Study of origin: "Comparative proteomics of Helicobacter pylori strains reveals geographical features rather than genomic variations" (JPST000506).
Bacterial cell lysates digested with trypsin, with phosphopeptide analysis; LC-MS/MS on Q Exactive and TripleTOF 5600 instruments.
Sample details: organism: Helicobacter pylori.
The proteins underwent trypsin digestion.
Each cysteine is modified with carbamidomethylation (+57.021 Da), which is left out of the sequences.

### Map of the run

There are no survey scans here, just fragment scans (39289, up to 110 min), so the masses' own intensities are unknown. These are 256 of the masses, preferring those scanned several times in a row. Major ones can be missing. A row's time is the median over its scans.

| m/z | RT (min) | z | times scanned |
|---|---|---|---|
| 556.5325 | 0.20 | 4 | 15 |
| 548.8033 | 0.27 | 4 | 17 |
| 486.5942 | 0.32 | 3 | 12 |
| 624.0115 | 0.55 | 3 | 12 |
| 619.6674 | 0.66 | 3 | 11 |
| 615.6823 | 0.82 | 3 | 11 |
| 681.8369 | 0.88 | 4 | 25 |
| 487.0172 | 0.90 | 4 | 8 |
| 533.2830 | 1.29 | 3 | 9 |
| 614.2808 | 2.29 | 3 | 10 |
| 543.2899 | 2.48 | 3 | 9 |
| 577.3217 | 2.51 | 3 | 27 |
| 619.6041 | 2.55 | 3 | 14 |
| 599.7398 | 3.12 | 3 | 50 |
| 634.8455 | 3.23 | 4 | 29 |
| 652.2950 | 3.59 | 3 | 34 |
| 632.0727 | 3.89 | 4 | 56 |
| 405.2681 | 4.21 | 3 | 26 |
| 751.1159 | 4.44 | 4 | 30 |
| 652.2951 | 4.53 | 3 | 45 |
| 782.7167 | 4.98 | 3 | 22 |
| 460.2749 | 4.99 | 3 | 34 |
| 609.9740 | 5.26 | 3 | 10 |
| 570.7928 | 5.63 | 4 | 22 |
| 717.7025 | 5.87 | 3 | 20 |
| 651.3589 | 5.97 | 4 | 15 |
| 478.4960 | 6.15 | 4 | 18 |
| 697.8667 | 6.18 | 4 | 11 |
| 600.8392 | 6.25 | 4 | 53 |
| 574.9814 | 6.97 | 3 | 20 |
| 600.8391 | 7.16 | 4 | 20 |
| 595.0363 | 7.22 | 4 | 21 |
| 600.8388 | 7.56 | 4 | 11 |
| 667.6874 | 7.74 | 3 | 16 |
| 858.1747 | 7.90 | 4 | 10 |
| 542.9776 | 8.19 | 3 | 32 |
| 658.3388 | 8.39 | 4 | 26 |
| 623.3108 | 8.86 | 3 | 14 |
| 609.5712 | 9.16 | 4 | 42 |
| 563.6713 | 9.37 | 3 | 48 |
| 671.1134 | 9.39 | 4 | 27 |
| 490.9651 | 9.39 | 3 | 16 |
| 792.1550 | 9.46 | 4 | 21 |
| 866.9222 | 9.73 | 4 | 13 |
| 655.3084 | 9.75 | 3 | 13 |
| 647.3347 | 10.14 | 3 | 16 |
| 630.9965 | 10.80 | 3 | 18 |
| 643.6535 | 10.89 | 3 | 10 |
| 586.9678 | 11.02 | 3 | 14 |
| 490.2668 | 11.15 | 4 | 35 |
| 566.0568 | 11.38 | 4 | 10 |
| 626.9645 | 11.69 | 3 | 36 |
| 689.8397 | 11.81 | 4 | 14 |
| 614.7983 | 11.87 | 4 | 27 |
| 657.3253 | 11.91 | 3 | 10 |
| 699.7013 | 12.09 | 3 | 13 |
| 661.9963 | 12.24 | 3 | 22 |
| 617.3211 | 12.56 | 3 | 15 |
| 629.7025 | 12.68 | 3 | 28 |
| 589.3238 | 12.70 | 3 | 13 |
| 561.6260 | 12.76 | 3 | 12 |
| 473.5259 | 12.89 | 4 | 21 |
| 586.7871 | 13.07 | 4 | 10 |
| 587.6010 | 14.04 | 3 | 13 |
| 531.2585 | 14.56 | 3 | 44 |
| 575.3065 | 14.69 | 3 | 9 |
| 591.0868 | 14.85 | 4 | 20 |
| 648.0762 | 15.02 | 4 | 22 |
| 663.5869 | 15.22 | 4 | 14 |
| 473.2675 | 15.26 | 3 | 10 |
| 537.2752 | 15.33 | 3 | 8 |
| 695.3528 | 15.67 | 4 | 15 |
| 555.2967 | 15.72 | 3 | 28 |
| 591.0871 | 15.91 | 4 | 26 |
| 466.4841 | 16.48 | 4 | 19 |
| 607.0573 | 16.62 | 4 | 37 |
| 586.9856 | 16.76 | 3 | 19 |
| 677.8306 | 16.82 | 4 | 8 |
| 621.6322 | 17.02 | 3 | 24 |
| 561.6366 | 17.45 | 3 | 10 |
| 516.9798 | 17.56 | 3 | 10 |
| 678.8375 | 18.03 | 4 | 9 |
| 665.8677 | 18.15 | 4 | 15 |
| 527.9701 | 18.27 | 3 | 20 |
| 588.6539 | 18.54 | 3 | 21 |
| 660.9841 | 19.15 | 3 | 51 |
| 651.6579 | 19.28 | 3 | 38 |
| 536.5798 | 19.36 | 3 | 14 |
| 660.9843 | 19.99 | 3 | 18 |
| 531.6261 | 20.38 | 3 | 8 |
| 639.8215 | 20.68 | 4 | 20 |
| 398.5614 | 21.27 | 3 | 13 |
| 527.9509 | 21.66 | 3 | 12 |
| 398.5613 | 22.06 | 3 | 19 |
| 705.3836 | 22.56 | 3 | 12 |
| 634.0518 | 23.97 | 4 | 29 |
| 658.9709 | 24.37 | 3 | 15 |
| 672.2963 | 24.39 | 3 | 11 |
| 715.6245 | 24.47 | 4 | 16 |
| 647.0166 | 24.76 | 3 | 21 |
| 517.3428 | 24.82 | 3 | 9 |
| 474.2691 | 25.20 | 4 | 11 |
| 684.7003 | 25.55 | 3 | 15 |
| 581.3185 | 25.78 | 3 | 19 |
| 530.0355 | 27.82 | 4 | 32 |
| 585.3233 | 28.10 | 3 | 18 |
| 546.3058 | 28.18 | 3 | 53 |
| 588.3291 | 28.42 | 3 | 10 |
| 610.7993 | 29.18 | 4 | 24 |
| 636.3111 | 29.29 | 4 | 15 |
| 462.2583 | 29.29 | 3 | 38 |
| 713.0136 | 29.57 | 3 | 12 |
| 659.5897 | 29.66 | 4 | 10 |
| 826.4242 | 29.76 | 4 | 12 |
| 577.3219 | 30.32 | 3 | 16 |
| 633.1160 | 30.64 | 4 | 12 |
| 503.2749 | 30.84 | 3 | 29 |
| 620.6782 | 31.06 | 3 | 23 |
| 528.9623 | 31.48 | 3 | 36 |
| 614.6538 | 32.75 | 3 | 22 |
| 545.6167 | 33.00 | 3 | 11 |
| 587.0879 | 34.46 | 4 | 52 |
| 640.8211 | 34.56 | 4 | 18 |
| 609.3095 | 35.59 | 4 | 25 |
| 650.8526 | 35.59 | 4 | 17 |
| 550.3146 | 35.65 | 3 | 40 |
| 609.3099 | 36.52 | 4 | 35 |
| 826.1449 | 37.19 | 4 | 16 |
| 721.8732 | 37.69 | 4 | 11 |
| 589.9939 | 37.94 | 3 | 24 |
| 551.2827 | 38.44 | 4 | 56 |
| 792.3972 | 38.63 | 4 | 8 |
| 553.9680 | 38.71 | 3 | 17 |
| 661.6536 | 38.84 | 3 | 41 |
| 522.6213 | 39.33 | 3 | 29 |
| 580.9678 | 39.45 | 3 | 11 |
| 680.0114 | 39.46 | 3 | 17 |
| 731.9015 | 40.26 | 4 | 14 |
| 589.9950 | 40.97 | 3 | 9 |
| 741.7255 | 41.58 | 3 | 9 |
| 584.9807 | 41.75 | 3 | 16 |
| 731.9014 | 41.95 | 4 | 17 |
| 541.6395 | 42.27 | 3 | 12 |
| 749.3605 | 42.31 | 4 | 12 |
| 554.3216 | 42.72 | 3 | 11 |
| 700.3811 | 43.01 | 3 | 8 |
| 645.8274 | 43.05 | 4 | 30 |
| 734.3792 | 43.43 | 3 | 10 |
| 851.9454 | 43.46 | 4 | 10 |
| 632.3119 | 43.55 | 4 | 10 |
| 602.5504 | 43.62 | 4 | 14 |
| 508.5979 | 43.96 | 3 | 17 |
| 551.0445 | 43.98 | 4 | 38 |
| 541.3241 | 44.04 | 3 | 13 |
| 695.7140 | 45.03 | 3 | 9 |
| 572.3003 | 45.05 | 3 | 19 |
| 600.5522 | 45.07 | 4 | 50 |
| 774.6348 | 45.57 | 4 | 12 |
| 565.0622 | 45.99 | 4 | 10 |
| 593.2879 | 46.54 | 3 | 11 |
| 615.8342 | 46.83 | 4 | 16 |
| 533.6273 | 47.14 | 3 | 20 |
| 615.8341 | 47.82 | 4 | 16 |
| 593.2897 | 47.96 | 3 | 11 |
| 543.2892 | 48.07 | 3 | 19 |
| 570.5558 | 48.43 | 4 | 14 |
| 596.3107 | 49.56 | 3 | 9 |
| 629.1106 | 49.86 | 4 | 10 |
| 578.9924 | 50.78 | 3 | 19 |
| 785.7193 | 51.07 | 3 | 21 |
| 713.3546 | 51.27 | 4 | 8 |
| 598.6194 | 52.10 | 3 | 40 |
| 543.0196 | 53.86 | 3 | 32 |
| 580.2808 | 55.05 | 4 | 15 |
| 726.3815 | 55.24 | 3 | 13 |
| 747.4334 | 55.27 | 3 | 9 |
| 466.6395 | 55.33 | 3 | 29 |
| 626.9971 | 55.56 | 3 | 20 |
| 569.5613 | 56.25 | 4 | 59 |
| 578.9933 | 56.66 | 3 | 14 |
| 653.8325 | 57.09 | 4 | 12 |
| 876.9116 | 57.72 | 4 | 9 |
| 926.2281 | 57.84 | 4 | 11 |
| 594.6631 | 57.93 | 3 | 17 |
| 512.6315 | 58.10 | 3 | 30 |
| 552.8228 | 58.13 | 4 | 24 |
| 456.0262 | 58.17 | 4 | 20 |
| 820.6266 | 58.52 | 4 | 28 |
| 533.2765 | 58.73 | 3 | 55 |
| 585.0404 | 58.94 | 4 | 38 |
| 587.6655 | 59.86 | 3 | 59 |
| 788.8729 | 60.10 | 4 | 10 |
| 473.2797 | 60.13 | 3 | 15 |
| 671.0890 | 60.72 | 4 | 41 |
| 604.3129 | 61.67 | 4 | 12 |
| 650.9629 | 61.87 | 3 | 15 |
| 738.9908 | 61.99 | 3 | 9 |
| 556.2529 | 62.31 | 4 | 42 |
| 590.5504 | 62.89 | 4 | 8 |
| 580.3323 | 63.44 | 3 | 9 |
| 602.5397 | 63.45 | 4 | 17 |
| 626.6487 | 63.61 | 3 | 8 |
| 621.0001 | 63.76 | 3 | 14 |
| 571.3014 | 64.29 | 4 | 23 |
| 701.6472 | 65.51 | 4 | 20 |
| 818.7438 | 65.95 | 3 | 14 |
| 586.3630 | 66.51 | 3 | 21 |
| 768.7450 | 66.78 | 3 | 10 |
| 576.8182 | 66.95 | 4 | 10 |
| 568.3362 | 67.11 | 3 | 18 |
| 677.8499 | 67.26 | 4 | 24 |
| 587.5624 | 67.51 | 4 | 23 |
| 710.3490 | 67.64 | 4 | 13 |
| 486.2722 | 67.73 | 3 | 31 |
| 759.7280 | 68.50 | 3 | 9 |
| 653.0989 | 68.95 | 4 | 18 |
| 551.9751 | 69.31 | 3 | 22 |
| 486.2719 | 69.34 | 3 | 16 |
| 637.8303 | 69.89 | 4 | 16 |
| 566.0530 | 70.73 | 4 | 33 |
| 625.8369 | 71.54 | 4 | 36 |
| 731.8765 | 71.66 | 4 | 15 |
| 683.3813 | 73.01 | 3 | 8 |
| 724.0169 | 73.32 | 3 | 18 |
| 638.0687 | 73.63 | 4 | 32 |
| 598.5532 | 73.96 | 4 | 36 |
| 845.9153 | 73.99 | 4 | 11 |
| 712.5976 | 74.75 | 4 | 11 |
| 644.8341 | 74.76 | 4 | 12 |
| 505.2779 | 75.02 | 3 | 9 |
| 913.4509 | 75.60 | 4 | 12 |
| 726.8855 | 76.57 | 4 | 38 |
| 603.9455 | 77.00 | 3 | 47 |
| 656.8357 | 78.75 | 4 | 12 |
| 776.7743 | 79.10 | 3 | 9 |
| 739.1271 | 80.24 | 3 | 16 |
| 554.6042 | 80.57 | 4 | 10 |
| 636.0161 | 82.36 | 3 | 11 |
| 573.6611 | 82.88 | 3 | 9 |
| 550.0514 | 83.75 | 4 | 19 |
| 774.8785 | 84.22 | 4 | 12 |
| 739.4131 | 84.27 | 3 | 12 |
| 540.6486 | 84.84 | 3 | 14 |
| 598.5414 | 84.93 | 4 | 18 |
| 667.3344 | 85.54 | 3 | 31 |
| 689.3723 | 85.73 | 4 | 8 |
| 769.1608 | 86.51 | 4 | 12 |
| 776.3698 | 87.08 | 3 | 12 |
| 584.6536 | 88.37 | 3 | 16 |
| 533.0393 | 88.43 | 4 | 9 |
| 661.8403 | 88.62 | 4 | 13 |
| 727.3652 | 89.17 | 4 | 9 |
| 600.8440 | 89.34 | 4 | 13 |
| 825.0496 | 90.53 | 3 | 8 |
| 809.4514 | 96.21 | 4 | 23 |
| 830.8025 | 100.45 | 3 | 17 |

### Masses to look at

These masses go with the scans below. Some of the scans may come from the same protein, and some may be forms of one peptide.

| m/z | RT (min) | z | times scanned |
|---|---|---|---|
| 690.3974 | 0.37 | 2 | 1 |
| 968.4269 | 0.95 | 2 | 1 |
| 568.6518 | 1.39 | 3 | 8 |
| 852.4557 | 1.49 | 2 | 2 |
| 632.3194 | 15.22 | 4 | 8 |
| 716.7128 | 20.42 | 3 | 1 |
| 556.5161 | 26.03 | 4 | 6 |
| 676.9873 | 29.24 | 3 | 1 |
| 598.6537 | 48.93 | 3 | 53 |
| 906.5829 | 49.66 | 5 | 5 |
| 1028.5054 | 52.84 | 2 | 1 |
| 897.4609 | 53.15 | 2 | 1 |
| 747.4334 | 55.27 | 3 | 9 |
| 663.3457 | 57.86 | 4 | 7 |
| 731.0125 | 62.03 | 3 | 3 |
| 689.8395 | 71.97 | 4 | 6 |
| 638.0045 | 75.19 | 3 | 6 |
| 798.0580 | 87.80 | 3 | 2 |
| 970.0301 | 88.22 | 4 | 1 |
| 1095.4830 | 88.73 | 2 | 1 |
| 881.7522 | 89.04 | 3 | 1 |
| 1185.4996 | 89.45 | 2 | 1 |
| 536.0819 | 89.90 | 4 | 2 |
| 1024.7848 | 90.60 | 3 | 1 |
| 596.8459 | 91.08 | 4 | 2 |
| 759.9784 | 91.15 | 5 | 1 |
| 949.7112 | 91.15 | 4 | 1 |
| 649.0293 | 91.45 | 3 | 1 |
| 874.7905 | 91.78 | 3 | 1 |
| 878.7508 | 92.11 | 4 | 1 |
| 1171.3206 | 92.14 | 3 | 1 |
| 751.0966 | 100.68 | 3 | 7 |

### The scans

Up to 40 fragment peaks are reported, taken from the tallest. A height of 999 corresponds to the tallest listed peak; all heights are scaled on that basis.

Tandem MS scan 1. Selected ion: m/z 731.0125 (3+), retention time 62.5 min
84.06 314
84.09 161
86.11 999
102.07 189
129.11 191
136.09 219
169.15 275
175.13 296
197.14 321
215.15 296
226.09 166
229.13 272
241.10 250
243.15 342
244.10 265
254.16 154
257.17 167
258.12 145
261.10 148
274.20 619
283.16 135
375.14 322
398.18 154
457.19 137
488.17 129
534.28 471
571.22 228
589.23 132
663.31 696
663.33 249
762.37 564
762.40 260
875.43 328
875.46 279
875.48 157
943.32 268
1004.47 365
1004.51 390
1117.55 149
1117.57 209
Identified fragments:
- 129.11: Imm-R
- 226.09: b2-H2O
- 274.20: y2
- 375.14: b3
- 457.19: b4-NH3
- 488.17: internal DDQE
- 534.28: y4
- 571.22: b5-H2O
- 589.23: b5
- 663.31: y5
- 762.37: y6
- 875.46: y7
- 943.32: b8-H2O
- 1004.51: y8
- 1117.57: y9
Assignment: QDMVDDQELLELVEMEVR, 99%
From: Elongation factor Tu (tuf, P56003)

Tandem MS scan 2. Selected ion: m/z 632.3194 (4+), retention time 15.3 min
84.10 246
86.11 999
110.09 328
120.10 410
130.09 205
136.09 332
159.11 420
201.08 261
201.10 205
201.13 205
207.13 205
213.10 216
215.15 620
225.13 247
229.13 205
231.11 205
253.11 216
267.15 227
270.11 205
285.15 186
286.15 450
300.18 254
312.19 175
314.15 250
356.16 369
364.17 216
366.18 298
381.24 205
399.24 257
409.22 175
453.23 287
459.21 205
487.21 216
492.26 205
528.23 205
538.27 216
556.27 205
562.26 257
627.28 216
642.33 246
Identified fragments: none
Assignment: no confident match

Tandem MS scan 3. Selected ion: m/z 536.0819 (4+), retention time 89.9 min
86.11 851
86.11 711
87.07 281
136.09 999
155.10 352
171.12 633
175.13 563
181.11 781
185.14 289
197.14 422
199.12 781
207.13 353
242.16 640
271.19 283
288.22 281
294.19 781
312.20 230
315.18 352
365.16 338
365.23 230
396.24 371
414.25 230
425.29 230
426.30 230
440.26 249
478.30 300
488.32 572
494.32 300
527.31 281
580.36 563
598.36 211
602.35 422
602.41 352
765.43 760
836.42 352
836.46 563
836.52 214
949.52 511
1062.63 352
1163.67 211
Identified fragments:
- 136.09: y2-NH3++
- 488.32: y4
- 527.31: b6
- 580.36: b7-H2O
- 598.36: b7
- 602.35: y5
- 765.43: y6
- 836.46: y7
- 949.52: y8
- 1062.63: y9
- 1163.67: y10
Assignment: ATALGLAVAIPTLIAYNSLLR, 90%
From: Biopolymer transport protein ExbB (exbB, O25897)

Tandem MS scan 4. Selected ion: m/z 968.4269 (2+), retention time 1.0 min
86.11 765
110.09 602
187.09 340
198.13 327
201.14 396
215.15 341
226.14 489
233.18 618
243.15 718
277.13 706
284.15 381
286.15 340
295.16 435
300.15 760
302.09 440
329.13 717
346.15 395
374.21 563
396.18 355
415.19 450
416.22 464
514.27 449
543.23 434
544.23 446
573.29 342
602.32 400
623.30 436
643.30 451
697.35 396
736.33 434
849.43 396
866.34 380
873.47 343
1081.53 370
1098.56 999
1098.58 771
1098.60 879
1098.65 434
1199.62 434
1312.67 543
Identified fragments: none
Assignment: unassigned

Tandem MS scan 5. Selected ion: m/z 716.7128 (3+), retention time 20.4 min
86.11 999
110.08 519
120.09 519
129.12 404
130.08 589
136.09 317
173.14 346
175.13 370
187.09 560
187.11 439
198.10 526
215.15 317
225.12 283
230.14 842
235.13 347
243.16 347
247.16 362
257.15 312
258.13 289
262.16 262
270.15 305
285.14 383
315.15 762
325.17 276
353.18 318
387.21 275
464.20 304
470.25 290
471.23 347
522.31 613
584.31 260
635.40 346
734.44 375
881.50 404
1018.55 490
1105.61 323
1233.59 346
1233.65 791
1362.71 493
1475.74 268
Identified fragments:
- 129.12: Imm-R
- 258.13: b2
- 315.15: b3
- 471.23: internal SHFV
- 522.31: y4
- 635.40: y5
- 734.44: y6
- 881.50: y7
- 1018.55: y8
- 1105.61: y9
- 1233.65: y11
- 1362.71: y12
- 1475.74: y13
Assignment: AWGAISSLEGASHFVIYLAR, 50% / AWGALSSLEGASHFVIYLAR, 50%
Leucine and isoleucine cannot be told apart here.
From: NADPH flavin oxidoreductase (frxA, V5SJG5)

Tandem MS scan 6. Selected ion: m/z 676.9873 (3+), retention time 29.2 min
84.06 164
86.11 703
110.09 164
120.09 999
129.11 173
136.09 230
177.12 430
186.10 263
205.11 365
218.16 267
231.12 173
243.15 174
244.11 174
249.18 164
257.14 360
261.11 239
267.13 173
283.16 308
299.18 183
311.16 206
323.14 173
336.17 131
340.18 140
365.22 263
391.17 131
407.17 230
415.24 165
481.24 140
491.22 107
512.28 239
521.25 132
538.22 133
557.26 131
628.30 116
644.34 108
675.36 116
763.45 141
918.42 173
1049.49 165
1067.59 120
Identified fragments:
- 218.16: y2
- 365.22: y3
- 512.28: y4
- 557.26: b6-NH3
- 628.30: b7-NH3
- 675.36: y5
- 918.42: y7
- 1049.49: y8
Assignment: GFLANAATFSMENYFFAK, 90%
From: Type IV secretion system protein CagE (cagE, Q48252)

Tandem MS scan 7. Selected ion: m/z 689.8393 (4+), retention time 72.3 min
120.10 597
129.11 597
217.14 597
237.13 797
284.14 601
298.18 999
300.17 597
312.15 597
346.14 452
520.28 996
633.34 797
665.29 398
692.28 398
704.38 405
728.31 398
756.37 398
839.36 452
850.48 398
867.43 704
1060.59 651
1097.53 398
Identified fragments:
- 129.11: Imm-R
- 633.34: y5
- 704.38: y6
- 756.37: b7
- 867.43: y7
- 1097.53: y9
Assignment: TQLQDAVPMTLGQEFETYALMVDR, 60%
From: Aspartate ammonia-lyase (aspA, P56149), if the peptide is right

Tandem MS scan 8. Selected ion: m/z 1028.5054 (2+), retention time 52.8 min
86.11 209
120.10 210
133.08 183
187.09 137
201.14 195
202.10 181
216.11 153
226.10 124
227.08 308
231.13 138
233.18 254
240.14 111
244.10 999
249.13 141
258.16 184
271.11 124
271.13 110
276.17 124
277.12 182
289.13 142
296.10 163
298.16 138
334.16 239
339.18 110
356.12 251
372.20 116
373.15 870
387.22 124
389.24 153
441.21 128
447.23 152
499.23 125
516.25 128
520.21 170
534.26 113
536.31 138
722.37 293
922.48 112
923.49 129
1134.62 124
Identified fragments:
- 244.10: b2
- 258.16: y2-H2O
- 356.12: b3-NH3
- 372.20: y3-NH3
- 373.15: b3
- 389.24: y3
- 447.23: internal LGEF
- 520.21: b4
- 536.31: y4
- 722.37: y6
- 922.48: y8
- 923.49: y8 13C
- 1134.62: y10
Assignment: DQEFISNSIVSLGEFIEK via the M+1 peak, 50% / DQEFISN(deam)SIVSLGEFIEK, 35%
The extra dalton could be deamidation or an isotope peak.
From: Outer membrane protein assembly factor BamD (bamD, O25930)

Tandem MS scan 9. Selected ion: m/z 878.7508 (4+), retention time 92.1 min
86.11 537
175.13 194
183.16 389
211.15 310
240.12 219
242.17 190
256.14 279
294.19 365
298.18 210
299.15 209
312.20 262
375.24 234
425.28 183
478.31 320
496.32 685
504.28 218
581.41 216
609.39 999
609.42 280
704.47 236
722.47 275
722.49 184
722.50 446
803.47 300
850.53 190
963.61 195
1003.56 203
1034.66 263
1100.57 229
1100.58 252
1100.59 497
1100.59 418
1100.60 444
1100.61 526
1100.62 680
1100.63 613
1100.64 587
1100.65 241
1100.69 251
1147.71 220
Identified fragments:
- 375.24: y3
- 425.28: b4
- 496.32: internal PLTLA
- 504.28: y4
- 581.41: a6
- 609.39: b6
- 704.47: b7-H2O
- 722.49: b7
- 803.47: y7
- 963.61: b9
- 1003.56: y9
- 1034.66: b10
- 1100.63: y10
- 1147.71: b11
Assignment: IPLTLAIIQALLVGVQEEYYAIPLSSVLETVR, 90%
From: Sensor histidine kinase CheAY (cheAY, O25153)

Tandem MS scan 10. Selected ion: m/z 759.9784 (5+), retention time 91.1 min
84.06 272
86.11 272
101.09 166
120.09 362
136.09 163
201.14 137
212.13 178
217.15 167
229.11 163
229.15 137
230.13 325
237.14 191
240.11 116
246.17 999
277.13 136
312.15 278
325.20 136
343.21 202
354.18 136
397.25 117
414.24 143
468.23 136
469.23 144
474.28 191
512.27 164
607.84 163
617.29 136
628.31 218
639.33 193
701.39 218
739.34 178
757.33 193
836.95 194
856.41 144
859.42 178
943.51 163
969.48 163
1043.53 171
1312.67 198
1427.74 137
Identified fragments:
- 246.17: y2
- 325.20: b3-H2O
- 343.21: b3
- 474.28: y4
- 607.84: y10++
- 628.31: internal PMTLGQ
- 639.33: b6-H2O
- 701.39: y6
- 739.34: b7-NH3
- 836.95: y14++
- 943.51: y8
- 1312.67: y11-NH3
Assignment: TQLQDAVPMTLGQEFETYALMVDRDIEQVLDAR, 60%
From: Aspartate ammonia-lyase (aspA, P56149), if the peptide is right

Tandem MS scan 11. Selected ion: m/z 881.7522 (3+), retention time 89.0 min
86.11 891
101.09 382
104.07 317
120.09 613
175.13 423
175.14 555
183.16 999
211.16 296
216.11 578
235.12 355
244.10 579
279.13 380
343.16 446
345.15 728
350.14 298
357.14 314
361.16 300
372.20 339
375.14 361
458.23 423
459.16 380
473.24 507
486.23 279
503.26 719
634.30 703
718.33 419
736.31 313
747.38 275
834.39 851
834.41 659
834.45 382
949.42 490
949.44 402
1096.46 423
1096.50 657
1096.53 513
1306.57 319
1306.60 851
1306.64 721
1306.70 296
Identified fragments:
- 350.14: internal FDS
- 372.20: y3-NH3
- 375.14: internal NEM
- 458.23: b4
- 473.24: internal PIFD
- 486.23: y4-NH3
- 503.26: y4
- 634.30: y5
- 718.33: b6-H2O
- 736.31: b6
- 747.38: y6
- 834.41: y7
- 949.44: y8
- 1096.50: y9
- 1306.64: y11
Assignment: ITNEMFIQMTQPIFDSLMNVDR, 90%
From: Superficial protein (hps, Q9ZBD3)

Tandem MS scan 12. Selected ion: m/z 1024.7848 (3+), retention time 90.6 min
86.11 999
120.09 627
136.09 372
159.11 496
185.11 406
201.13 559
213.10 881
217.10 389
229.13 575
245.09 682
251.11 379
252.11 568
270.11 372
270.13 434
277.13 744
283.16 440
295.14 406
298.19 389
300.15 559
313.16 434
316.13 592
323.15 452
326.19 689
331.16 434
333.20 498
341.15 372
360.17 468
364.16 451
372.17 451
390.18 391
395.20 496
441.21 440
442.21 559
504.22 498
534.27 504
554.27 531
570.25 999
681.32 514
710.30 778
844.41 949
Identified fragments:
- 270.11: b3-H2O
- 333.20: y2
- 341.15: b4-H2O
- 504.22: b5-H2O
- 534.27: y4
- 681.32: y5
- 844.41: y6
Assignment: EASAYFPDIDEASLFTDLQDYFNSWK, 60%
From: Flagellar hook-associated protein 1 (B0X41_06555, A0AB36KAS1), if the peptide is right

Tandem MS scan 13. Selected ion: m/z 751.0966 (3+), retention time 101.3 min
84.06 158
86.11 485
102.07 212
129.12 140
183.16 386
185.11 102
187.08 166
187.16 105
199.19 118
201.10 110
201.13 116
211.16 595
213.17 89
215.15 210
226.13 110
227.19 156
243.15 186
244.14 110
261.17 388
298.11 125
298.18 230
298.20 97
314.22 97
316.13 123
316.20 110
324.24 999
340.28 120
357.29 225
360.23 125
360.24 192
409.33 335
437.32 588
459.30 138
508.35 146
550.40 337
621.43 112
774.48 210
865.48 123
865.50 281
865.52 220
Identified fragments: none
Assignment: no reliable match

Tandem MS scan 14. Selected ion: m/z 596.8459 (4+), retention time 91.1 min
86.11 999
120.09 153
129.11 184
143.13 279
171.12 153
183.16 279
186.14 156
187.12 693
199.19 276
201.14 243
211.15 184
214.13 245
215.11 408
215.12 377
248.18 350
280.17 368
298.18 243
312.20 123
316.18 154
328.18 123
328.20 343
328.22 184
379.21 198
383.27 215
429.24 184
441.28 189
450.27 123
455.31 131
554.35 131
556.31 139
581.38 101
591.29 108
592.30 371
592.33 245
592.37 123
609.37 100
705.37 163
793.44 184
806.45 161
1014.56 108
Identified fragments:
- 215.11: b2
- 298.18: internal VTP
- 312.20: internal TPL
- 328.20: b3
- 379.21: y3
- 429.24: internal LDVT
- 441.28: b4
- 554.35: b5
- 581.38: internal PLSLGI
- 592.30: y6
- 592.33: precursor-H2O++++
- 705.37: y7
- 806.45: y8
Assignment: DVLLLDVTPLSLGIETLGGVMTK, 90%
From: Chaperone protein DnaK (dnaK, Q9ZMW4)

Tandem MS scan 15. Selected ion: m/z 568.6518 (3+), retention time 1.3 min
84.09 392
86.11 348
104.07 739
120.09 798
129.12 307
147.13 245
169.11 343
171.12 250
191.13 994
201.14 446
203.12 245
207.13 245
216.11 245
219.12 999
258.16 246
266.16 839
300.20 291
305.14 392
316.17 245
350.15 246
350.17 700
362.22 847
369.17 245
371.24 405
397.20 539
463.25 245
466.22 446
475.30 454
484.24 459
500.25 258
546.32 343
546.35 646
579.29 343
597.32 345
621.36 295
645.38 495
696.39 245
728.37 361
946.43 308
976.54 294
Identified fragments:
- 350.15: b3
- 362.22: y3
- 371.24: y7-NH3++
- 463.25: b4
- 475.30: y4
- 500.25: internal PAMSL
- 546.32: y5
- 621.36: y12++
- 645.38: y6
- 728.37: b7
- 946.43: b9
- 976.54: y9
Assignment: AFMLPPAMSLVALSQK, 99%
From: a variant or close relative of Alanine--glyoxylate aminotransferase family protein (HG562_03265, A0AAE7TSC4)

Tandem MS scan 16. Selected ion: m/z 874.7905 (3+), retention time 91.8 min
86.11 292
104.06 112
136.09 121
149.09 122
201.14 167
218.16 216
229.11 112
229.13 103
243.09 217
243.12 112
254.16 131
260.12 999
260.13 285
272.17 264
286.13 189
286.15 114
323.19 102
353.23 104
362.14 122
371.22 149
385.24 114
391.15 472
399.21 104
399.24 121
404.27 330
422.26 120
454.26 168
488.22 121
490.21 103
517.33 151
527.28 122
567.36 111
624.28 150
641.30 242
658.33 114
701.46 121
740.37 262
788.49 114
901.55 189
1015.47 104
Identified fragments:
- 391.15: b3
- 399.21: internal PMGL
- 404.27: y4
- 490.21: b4
- 517.33: y5
- 641.30: internal PMGLQN
- 701.46: y7
- 788.49: y8
- 901.55: y9
Assignment: MQMVPMGLQNVYESIISAILSVAK, 90%
From: ATP synthase subunit a (atpB, P56085)

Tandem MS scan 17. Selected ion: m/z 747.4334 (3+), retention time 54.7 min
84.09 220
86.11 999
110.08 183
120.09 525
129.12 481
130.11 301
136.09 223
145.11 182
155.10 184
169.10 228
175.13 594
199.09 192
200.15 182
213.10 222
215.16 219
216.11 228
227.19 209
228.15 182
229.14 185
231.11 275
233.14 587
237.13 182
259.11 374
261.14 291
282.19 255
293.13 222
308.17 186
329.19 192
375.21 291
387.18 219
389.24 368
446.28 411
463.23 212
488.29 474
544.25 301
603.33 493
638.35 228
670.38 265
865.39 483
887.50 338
Identified fragments: none
Assignment: unknown

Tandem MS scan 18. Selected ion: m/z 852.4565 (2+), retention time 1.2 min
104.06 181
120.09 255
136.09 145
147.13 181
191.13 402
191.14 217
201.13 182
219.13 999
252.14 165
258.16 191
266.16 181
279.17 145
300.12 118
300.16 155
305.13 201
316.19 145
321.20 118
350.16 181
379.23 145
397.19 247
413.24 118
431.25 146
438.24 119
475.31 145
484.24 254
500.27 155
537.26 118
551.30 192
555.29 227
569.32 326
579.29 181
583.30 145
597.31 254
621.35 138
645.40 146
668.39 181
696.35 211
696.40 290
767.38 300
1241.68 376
The same neutral mass as scan 15, at another charge and at about the same time. The peaks in common include scan 15's y4, y6 and y12++.
Identified fragments:
- 350.16: b3
- 475.31: y4
- 621.35: y12++
- 645.40: y6
- 1241.68: y12
Assignment: AFMLPPAMSLVALSQK, 90%
From: a variant or close relative of Alanine--glyoxylate aminotransferase family protein (HG562_03265, A0AAE7TSC4)

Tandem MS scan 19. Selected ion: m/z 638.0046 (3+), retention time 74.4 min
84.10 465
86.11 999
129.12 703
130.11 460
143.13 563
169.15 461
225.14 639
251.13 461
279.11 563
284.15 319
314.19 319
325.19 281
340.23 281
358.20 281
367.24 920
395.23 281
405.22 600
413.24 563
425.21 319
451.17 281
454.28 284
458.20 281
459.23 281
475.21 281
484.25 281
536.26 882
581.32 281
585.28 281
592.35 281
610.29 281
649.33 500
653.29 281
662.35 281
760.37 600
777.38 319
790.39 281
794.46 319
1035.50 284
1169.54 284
Identified fragments:
- 395.23: b4-H2O
- 405.22: y4
- 413.24: b4
- 536.26: y5
- 649.33: y6
- 760.37: y7-NH3
- 777.38: y7
- 1035.50: y9-H2O
Assignment: ELGIAFIDYLQLMSGNK, 90%
From: a variant or close relative of Replicative DNA helicase DnaB (dnaB, O25916)

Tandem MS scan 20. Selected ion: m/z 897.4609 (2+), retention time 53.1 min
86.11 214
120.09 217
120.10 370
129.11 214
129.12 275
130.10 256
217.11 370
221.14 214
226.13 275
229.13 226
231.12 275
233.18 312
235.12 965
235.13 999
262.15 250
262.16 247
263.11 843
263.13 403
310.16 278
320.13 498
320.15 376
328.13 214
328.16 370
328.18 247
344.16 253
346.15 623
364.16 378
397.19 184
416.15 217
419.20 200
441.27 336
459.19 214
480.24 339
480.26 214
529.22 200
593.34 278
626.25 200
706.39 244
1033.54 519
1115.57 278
Identified fragments: none
Assignment: unassigned

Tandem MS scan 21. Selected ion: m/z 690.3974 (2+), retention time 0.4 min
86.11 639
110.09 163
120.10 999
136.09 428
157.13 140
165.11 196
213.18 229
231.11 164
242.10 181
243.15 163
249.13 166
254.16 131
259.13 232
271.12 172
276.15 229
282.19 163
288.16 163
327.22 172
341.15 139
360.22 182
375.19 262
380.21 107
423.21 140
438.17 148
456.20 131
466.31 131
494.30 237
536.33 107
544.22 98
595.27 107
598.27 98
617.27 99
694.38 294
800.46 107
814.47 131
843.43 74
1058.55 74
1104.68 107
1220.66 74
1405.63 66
Identified fragments:
- 259.13: y2-NH3
- 276.15: y2
- 375.19: b3
- 423.21: y3
- 494.30: y9-H2O++
- 536.33: y4
- 694.38: y6
- 1104.68: b10
Assignment: FQVVLVASLFEK, 90%
From: N-carbamoylputrescine amidase (C2842_03870, A0A0L0PBC8)

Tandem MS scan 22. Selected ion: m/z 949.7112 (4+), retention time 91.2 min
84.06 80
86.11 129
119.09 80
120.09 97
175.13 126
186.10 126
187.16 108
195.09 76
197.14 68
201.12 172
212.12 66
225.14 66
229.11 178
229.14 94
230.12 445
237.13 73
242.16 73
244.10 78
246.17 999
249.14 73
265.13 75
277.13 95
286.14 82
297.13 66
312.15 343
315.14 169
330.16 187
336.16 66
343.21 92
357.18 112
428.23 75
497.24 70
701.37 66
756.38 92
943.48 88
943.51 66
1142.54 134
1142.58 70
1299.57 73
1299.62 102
Identified fragments:
- 343.21: b3
- 701.37: y6
- 756.38: b7
- 943.51: y8
- 1142.58: y19++
- 1299.62: y22++
Assignment: TQLQDAVPMTLGQEFETYALMVDRDIEQVLDAR, 60%
From: Aspartate ammonia-lyase (aspA, P56149), if the peptide is right

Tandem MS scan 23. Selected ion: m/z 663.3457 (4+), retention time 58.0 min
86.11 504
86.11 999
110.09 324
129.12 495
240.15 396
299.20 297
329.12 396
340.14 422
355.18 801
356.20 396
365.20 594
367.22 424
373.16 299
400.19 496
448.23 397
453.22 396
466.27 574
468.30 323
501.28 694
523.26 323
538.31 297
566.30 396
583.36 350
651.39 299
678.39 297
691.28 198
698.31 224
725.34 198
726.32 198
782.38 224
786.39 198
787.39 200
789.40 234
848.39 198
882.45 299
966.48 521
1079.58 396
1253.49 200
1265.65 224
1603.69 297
Identified fragments:
- 356.20: b5
- 373.16: internal LGSD
- 453.22: b6-NH3
- 501.28: y4
- 566.30: b7-NH3
- 678.39: b8-H2O
- 725.34: y14-H2O++
- 882.45: b10
- 966.48: y9
- 1079.58: y10
- 1265.65: y12
Assignment: AGGLGNLIADMLGSDSVIGGHLTPEQK, 60%
From: Vacuolating cytotoxin autotransporter (vacA_4, A0AAD1DFG1), if the peptide is right

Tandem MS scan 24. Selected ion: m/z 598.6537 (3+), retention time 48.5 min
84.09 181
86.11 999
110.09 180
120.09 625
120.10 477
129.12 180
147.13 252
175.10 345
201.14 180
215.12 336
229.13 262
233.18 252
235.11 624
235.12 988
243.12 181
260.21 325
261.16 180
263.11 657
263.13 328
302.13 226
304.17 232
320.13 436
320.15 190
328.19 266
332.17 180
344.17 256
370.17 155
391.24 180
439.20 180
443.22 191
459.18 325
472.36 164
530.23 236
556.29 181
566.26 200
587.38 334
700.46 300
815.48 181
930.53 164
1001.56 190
Identified fragments: none
Assignment: no reliable match

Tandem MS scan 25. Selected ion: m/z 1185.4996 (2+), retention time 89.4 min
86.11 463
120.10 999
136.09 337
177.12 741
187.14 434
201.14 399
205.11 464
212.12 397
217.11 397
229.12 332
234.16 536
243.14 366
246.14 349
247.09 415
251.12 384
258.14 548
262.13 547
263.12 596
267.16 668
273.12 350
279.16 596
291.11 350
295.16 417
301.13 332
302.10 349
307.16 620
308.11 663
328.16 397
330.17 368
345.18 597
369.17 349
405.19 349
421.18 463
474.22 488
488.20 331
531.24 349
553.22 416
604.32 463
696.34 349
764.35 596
Identified fragments:
- 217.11: y2-NH3
- 345.18: y3-H2O
- 474.22: y4-NH3
- 604.32: y5
- 764.35: y6
Assignment: GFMDFFNSVDADIFCIQESK, 60%
From: a variant or close relative of Exodeoxyribonuclease III (B0X64_07715, A0A4Y4UFV8), if the peptide is right

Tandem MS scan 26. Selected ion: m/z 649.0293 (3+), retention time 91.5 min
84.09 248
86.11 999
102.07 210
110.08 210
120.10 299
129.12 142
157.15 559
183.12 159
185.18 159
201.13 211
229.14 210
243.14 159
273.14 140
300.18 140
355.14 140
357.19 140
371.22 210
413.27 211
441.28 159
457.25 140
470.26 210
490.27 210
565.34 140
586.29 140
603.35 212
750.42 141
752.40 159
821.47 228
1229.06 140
Identified fragments:
- 490.27: y5
- 603.35: y6
- 750.42: y7
- 752.40: b7-NH3
- 821.47: y8
Assignment: ALDLVQELLEAFLQSGAK, 60%
From: a variant or close relative of Porphobilinogen deaminase (hemC, P56140), if the peptide is right

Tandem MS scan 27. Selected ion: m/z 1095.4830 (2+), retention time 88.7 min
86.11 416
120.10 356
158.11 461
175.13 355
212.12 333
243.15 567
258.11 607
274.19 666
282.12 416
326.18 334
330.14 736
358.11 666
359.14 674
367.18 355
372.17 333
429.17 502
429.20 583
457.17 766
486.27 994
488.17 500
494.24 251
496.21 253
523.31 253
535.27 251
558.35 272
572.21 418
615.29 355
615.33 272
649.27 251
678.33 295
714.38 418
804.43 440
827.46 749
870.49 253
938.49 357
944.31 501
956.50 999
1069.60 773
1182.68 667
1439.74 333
Identified fragments:
- 274.19: y2
- 358.11: b3
- 457.17: b4
- 572.21: b5
- 615.33: y10-NH3++
- 1069.60: y9-CH4SO
- 1182.68: y10-CH4SO
Assignment: (pyro)-QDMVDDQELLELVEM(ox)EVR, 90%
From: Elongation factor Tu (tuf, P56003)

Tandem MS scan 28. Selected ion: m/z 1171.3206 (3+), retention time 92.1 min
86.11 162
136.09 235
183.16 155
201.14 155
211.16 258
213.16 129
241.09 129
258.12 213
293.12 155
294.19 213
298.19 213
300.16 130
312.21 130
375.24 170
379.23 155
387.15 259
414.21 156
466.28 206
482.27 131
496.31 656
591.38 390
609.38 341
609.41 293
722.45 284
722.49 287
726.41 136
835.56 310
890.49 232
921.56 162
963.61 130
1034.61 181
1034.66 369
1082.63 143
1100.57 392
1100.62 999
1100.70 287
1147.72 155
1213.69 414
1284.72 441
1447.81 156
Same neutral mass as scan 9, in a different charge state and at about the same time. The peaks in common include that scan's b7, b9, b10, b11, y3 and y10.
Identified fragments:
- 375.24: y3
- 387.15: internal QEE
- 496.31: internal PLTLA
- 591.38: b6-H2O
- 609.41: b6
- 722.49: b7
- 835.56: b8
- 890.49: y8
- 963.61: b9
- 1034.66: b10
- 1082.63: y10-H2O
- 1100.62: y10
- 1147.72: b11
- 1213.69: y11
- 1284.72: y12
- 1447.81: y13
Assignment: IPLTLAIIQALLVGVQEEYYAIPLSSVLETVR, 90%
From: Sensor histidine kinase CheAY (cheAY, O25153)

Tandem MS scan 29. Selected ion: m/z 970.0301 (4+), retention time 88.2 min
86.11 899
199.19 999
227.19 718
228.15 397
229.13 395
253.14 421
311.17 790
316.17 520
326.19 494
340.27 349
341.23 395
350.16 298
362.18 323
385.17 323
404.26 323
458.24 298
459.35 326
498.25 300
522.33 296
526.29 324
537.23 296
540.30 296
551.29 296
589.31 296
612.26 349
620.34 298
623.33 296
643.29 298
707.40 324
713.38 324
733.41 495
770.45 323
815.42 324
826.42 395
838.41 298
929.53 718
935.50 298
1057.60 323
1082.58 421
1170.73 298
Identified fragments:
- 404.26: y4
- 620.34: y6
- 733.41: y7
- 770.45: y15++
- 815.42: y8-NH3
- 929.53: y9
- 1057.60: y10
- 1170.73: y11
Assignment: IILFIDEIHTLLGAGSSNAGSLDAANILKPVLTDGSLK, 60%
From: a variant or close relative of Chaperone protein ClpB (RGC53_04475, A0AAW8XIA8), if the peptide is right

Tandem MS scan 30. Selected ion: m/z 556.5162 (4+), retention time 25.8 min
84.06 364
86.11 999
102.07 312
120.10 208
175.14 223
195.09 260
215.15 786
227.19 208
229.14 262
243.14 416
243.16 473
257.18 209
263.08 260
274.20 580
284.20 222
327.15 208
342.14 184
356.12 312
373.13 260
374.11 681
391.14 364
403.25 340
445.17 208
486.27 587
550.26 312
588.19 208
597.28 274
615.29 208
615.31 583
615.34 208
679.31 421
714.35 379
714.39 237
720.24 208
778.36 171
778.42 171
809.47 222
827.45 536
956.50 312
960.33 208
Identified fragments:
- 373.13: internal DQE
- 374.11: b3-NH3
- 391.14: b3
- 550.26: y4
- 588.19: b5-NH3
- 615.31: y10-NH3++
- 679.31: y5
- 720.24: b6
- 778.36: y6
- 827.45: y7-CH4SO
- 956.50: y8-CH4SO
- 960.33: b8-NH3
Assignment: QDM(ox)VDDQELLELVEM(ox)EVR, 90%
From: Elongation factor Tu (tuf, P56003)

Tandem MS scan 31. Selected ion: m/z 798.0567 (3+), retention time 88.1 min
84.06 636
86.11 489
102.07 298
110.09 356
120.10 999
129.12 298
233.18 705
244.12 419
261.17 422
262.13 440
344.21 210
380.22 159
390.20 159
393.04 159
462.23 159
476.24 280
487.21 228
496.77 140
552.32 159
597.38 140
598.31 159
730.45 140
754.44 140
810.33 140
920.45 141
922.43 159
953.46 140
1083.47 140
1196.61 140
Identified fragments: none
Assignment: unassigned

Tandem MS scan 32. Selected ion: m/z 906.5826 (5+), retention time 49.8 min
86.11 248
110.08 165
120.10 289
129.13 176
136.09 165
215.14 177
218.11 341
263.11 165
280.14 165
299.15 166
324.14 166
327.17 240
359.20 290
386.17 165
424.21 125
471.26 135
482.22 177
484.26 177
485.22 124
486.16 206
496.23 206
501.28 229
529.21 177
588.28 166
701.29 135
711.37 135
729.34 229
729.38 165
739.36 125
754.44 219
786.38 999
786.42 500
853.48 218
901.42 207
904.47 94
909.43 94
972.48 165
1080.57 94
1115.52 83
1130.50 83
Identified fragments: none
Assignment: no confident match

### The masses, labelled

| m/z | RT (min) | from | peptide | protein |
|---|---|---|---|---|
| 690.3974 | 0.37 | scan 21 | FQVVLVASLFEK | N-carbamoylputrescine amidase (A0A0L0PBC8) |
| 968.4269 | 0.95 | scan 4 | unassigned | - |
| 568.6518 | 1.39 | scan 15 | AFMLPPAMSLVALSQK | a variant or close relative of Alanine--glyoxylate aminotransferase family protein (A0AAE7TSC4) |
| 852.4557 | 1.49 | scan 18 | AFMLPPAMSLVALSQK | a variant or close relative of Alanine--glyoxylate aminotransferase family protein (A0AAE7TSC4) |
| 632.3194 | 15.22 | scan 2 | unassigned | - |
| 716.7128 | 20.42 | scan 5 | AWGAISSLEGASHFVIYLAR (I or L uncertain) | frxA |
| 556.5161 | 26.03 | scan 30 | QDM(ox)VDDQELLELVEM(ox)EVR | tuf |
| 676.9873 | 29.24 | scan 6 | GFLANAATFSMENYFFAK | cagE |
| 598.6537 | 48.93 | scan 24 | unassigned | - |
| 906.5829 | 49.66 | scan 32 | unassigned | - |
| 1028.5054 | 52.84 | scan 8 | DQEFISNSIVSLGEFIEK via the M+1 peak (uncertain) | bamD |
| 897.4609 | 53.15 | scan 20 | unassigned | - |
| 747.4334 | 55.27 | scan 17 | unassigned | - |
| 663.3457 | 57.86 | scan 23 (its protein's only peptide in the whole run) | AGGLGNLIADMLGSDSVIGGHLTPEQK (uncertain) | Vacuolating cytotoxin autotransporter (A0AAD1DFG1), if the peptide is right (rests on one peptide) |
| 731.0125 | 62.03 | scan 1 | QDMVDDQELLELVEMEVR | tuf |
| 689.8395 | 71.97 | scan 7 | TQLQDAVPMTLGQEFETYALMVDR (uncertain) | aspA, if the peptide is right |
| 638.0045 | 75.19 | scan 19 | ELGIAFIDYLQLMSGNK | a variant or close relative of dnaB |
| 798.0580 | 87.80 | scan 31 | unassigned | - |
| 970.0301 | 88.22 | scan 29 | IILFIDEIHTLLGAGSSNAGSLDAANILKPVLTDGSLK (uncertain) | a variant or close relative of Chaperone protein ClpB (A0AAW8XIA8), if the peptide is right |
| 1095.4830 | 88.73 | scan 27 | (pyro)-QDMVDDQELLELVEM(ox)EVR | tuf |
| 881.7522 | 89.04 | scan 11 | ITNEMFIQMTQPIFDSLMNVDR | hps |
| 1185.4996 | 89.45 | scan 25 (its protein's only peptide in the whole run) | GFMDFFNSVDADIFCIQESK (uncertain) | a variant or close relative of Exodeoxyribonuclease III (A0A4Y4UFV8), if the peptide is right (rests on one peptide) |
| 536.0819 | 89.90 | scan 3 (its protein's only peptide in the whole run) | ATALGLAVAIPTLIAYNSLLR | exbB (rests on one peptide) |
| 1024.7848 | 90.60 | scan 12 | EASAYFPDIDEASLFTDLQDYFNSWK (uncertain) | Flagellar hook-associated protein 1 (A0AB36KAS1), if the peptide is right |
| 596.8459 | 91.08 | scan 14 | DVLLLDVTPLSLGIETLGGVMTK | dnaK |
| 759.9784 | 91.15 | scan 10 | TQLQDAVPMTLGQEFETYALMVDRDIEQVLDAR (uncertain) | aspA, if the peptide is right |
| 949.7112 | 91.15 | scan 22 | TQLQDAVPMTLGQEFETYALMVDRDIEQVLDAR (uncertain) | aspA, if the peptide is right |
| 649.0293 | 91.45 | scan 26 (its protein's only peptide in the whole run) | ALDLVQELLEAFLQSGAK (uncertain) | a variant or close relative of hemC, if the peptide is right (rests on one peptide) |
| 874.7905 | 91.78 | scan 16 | MQMVPMGLQNVYESIISAILSVAK | atpB |
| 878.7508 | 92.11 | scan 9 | IPLTLAIIQALLVGVQEEYYAIPLSSVLETVR | cheAY |
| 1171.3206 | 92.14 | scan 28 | IPLTLAIIQALLVGVQEEYYAIPLSSVLETVR | cheAY |
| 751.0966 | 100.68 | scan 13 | unassigned | - |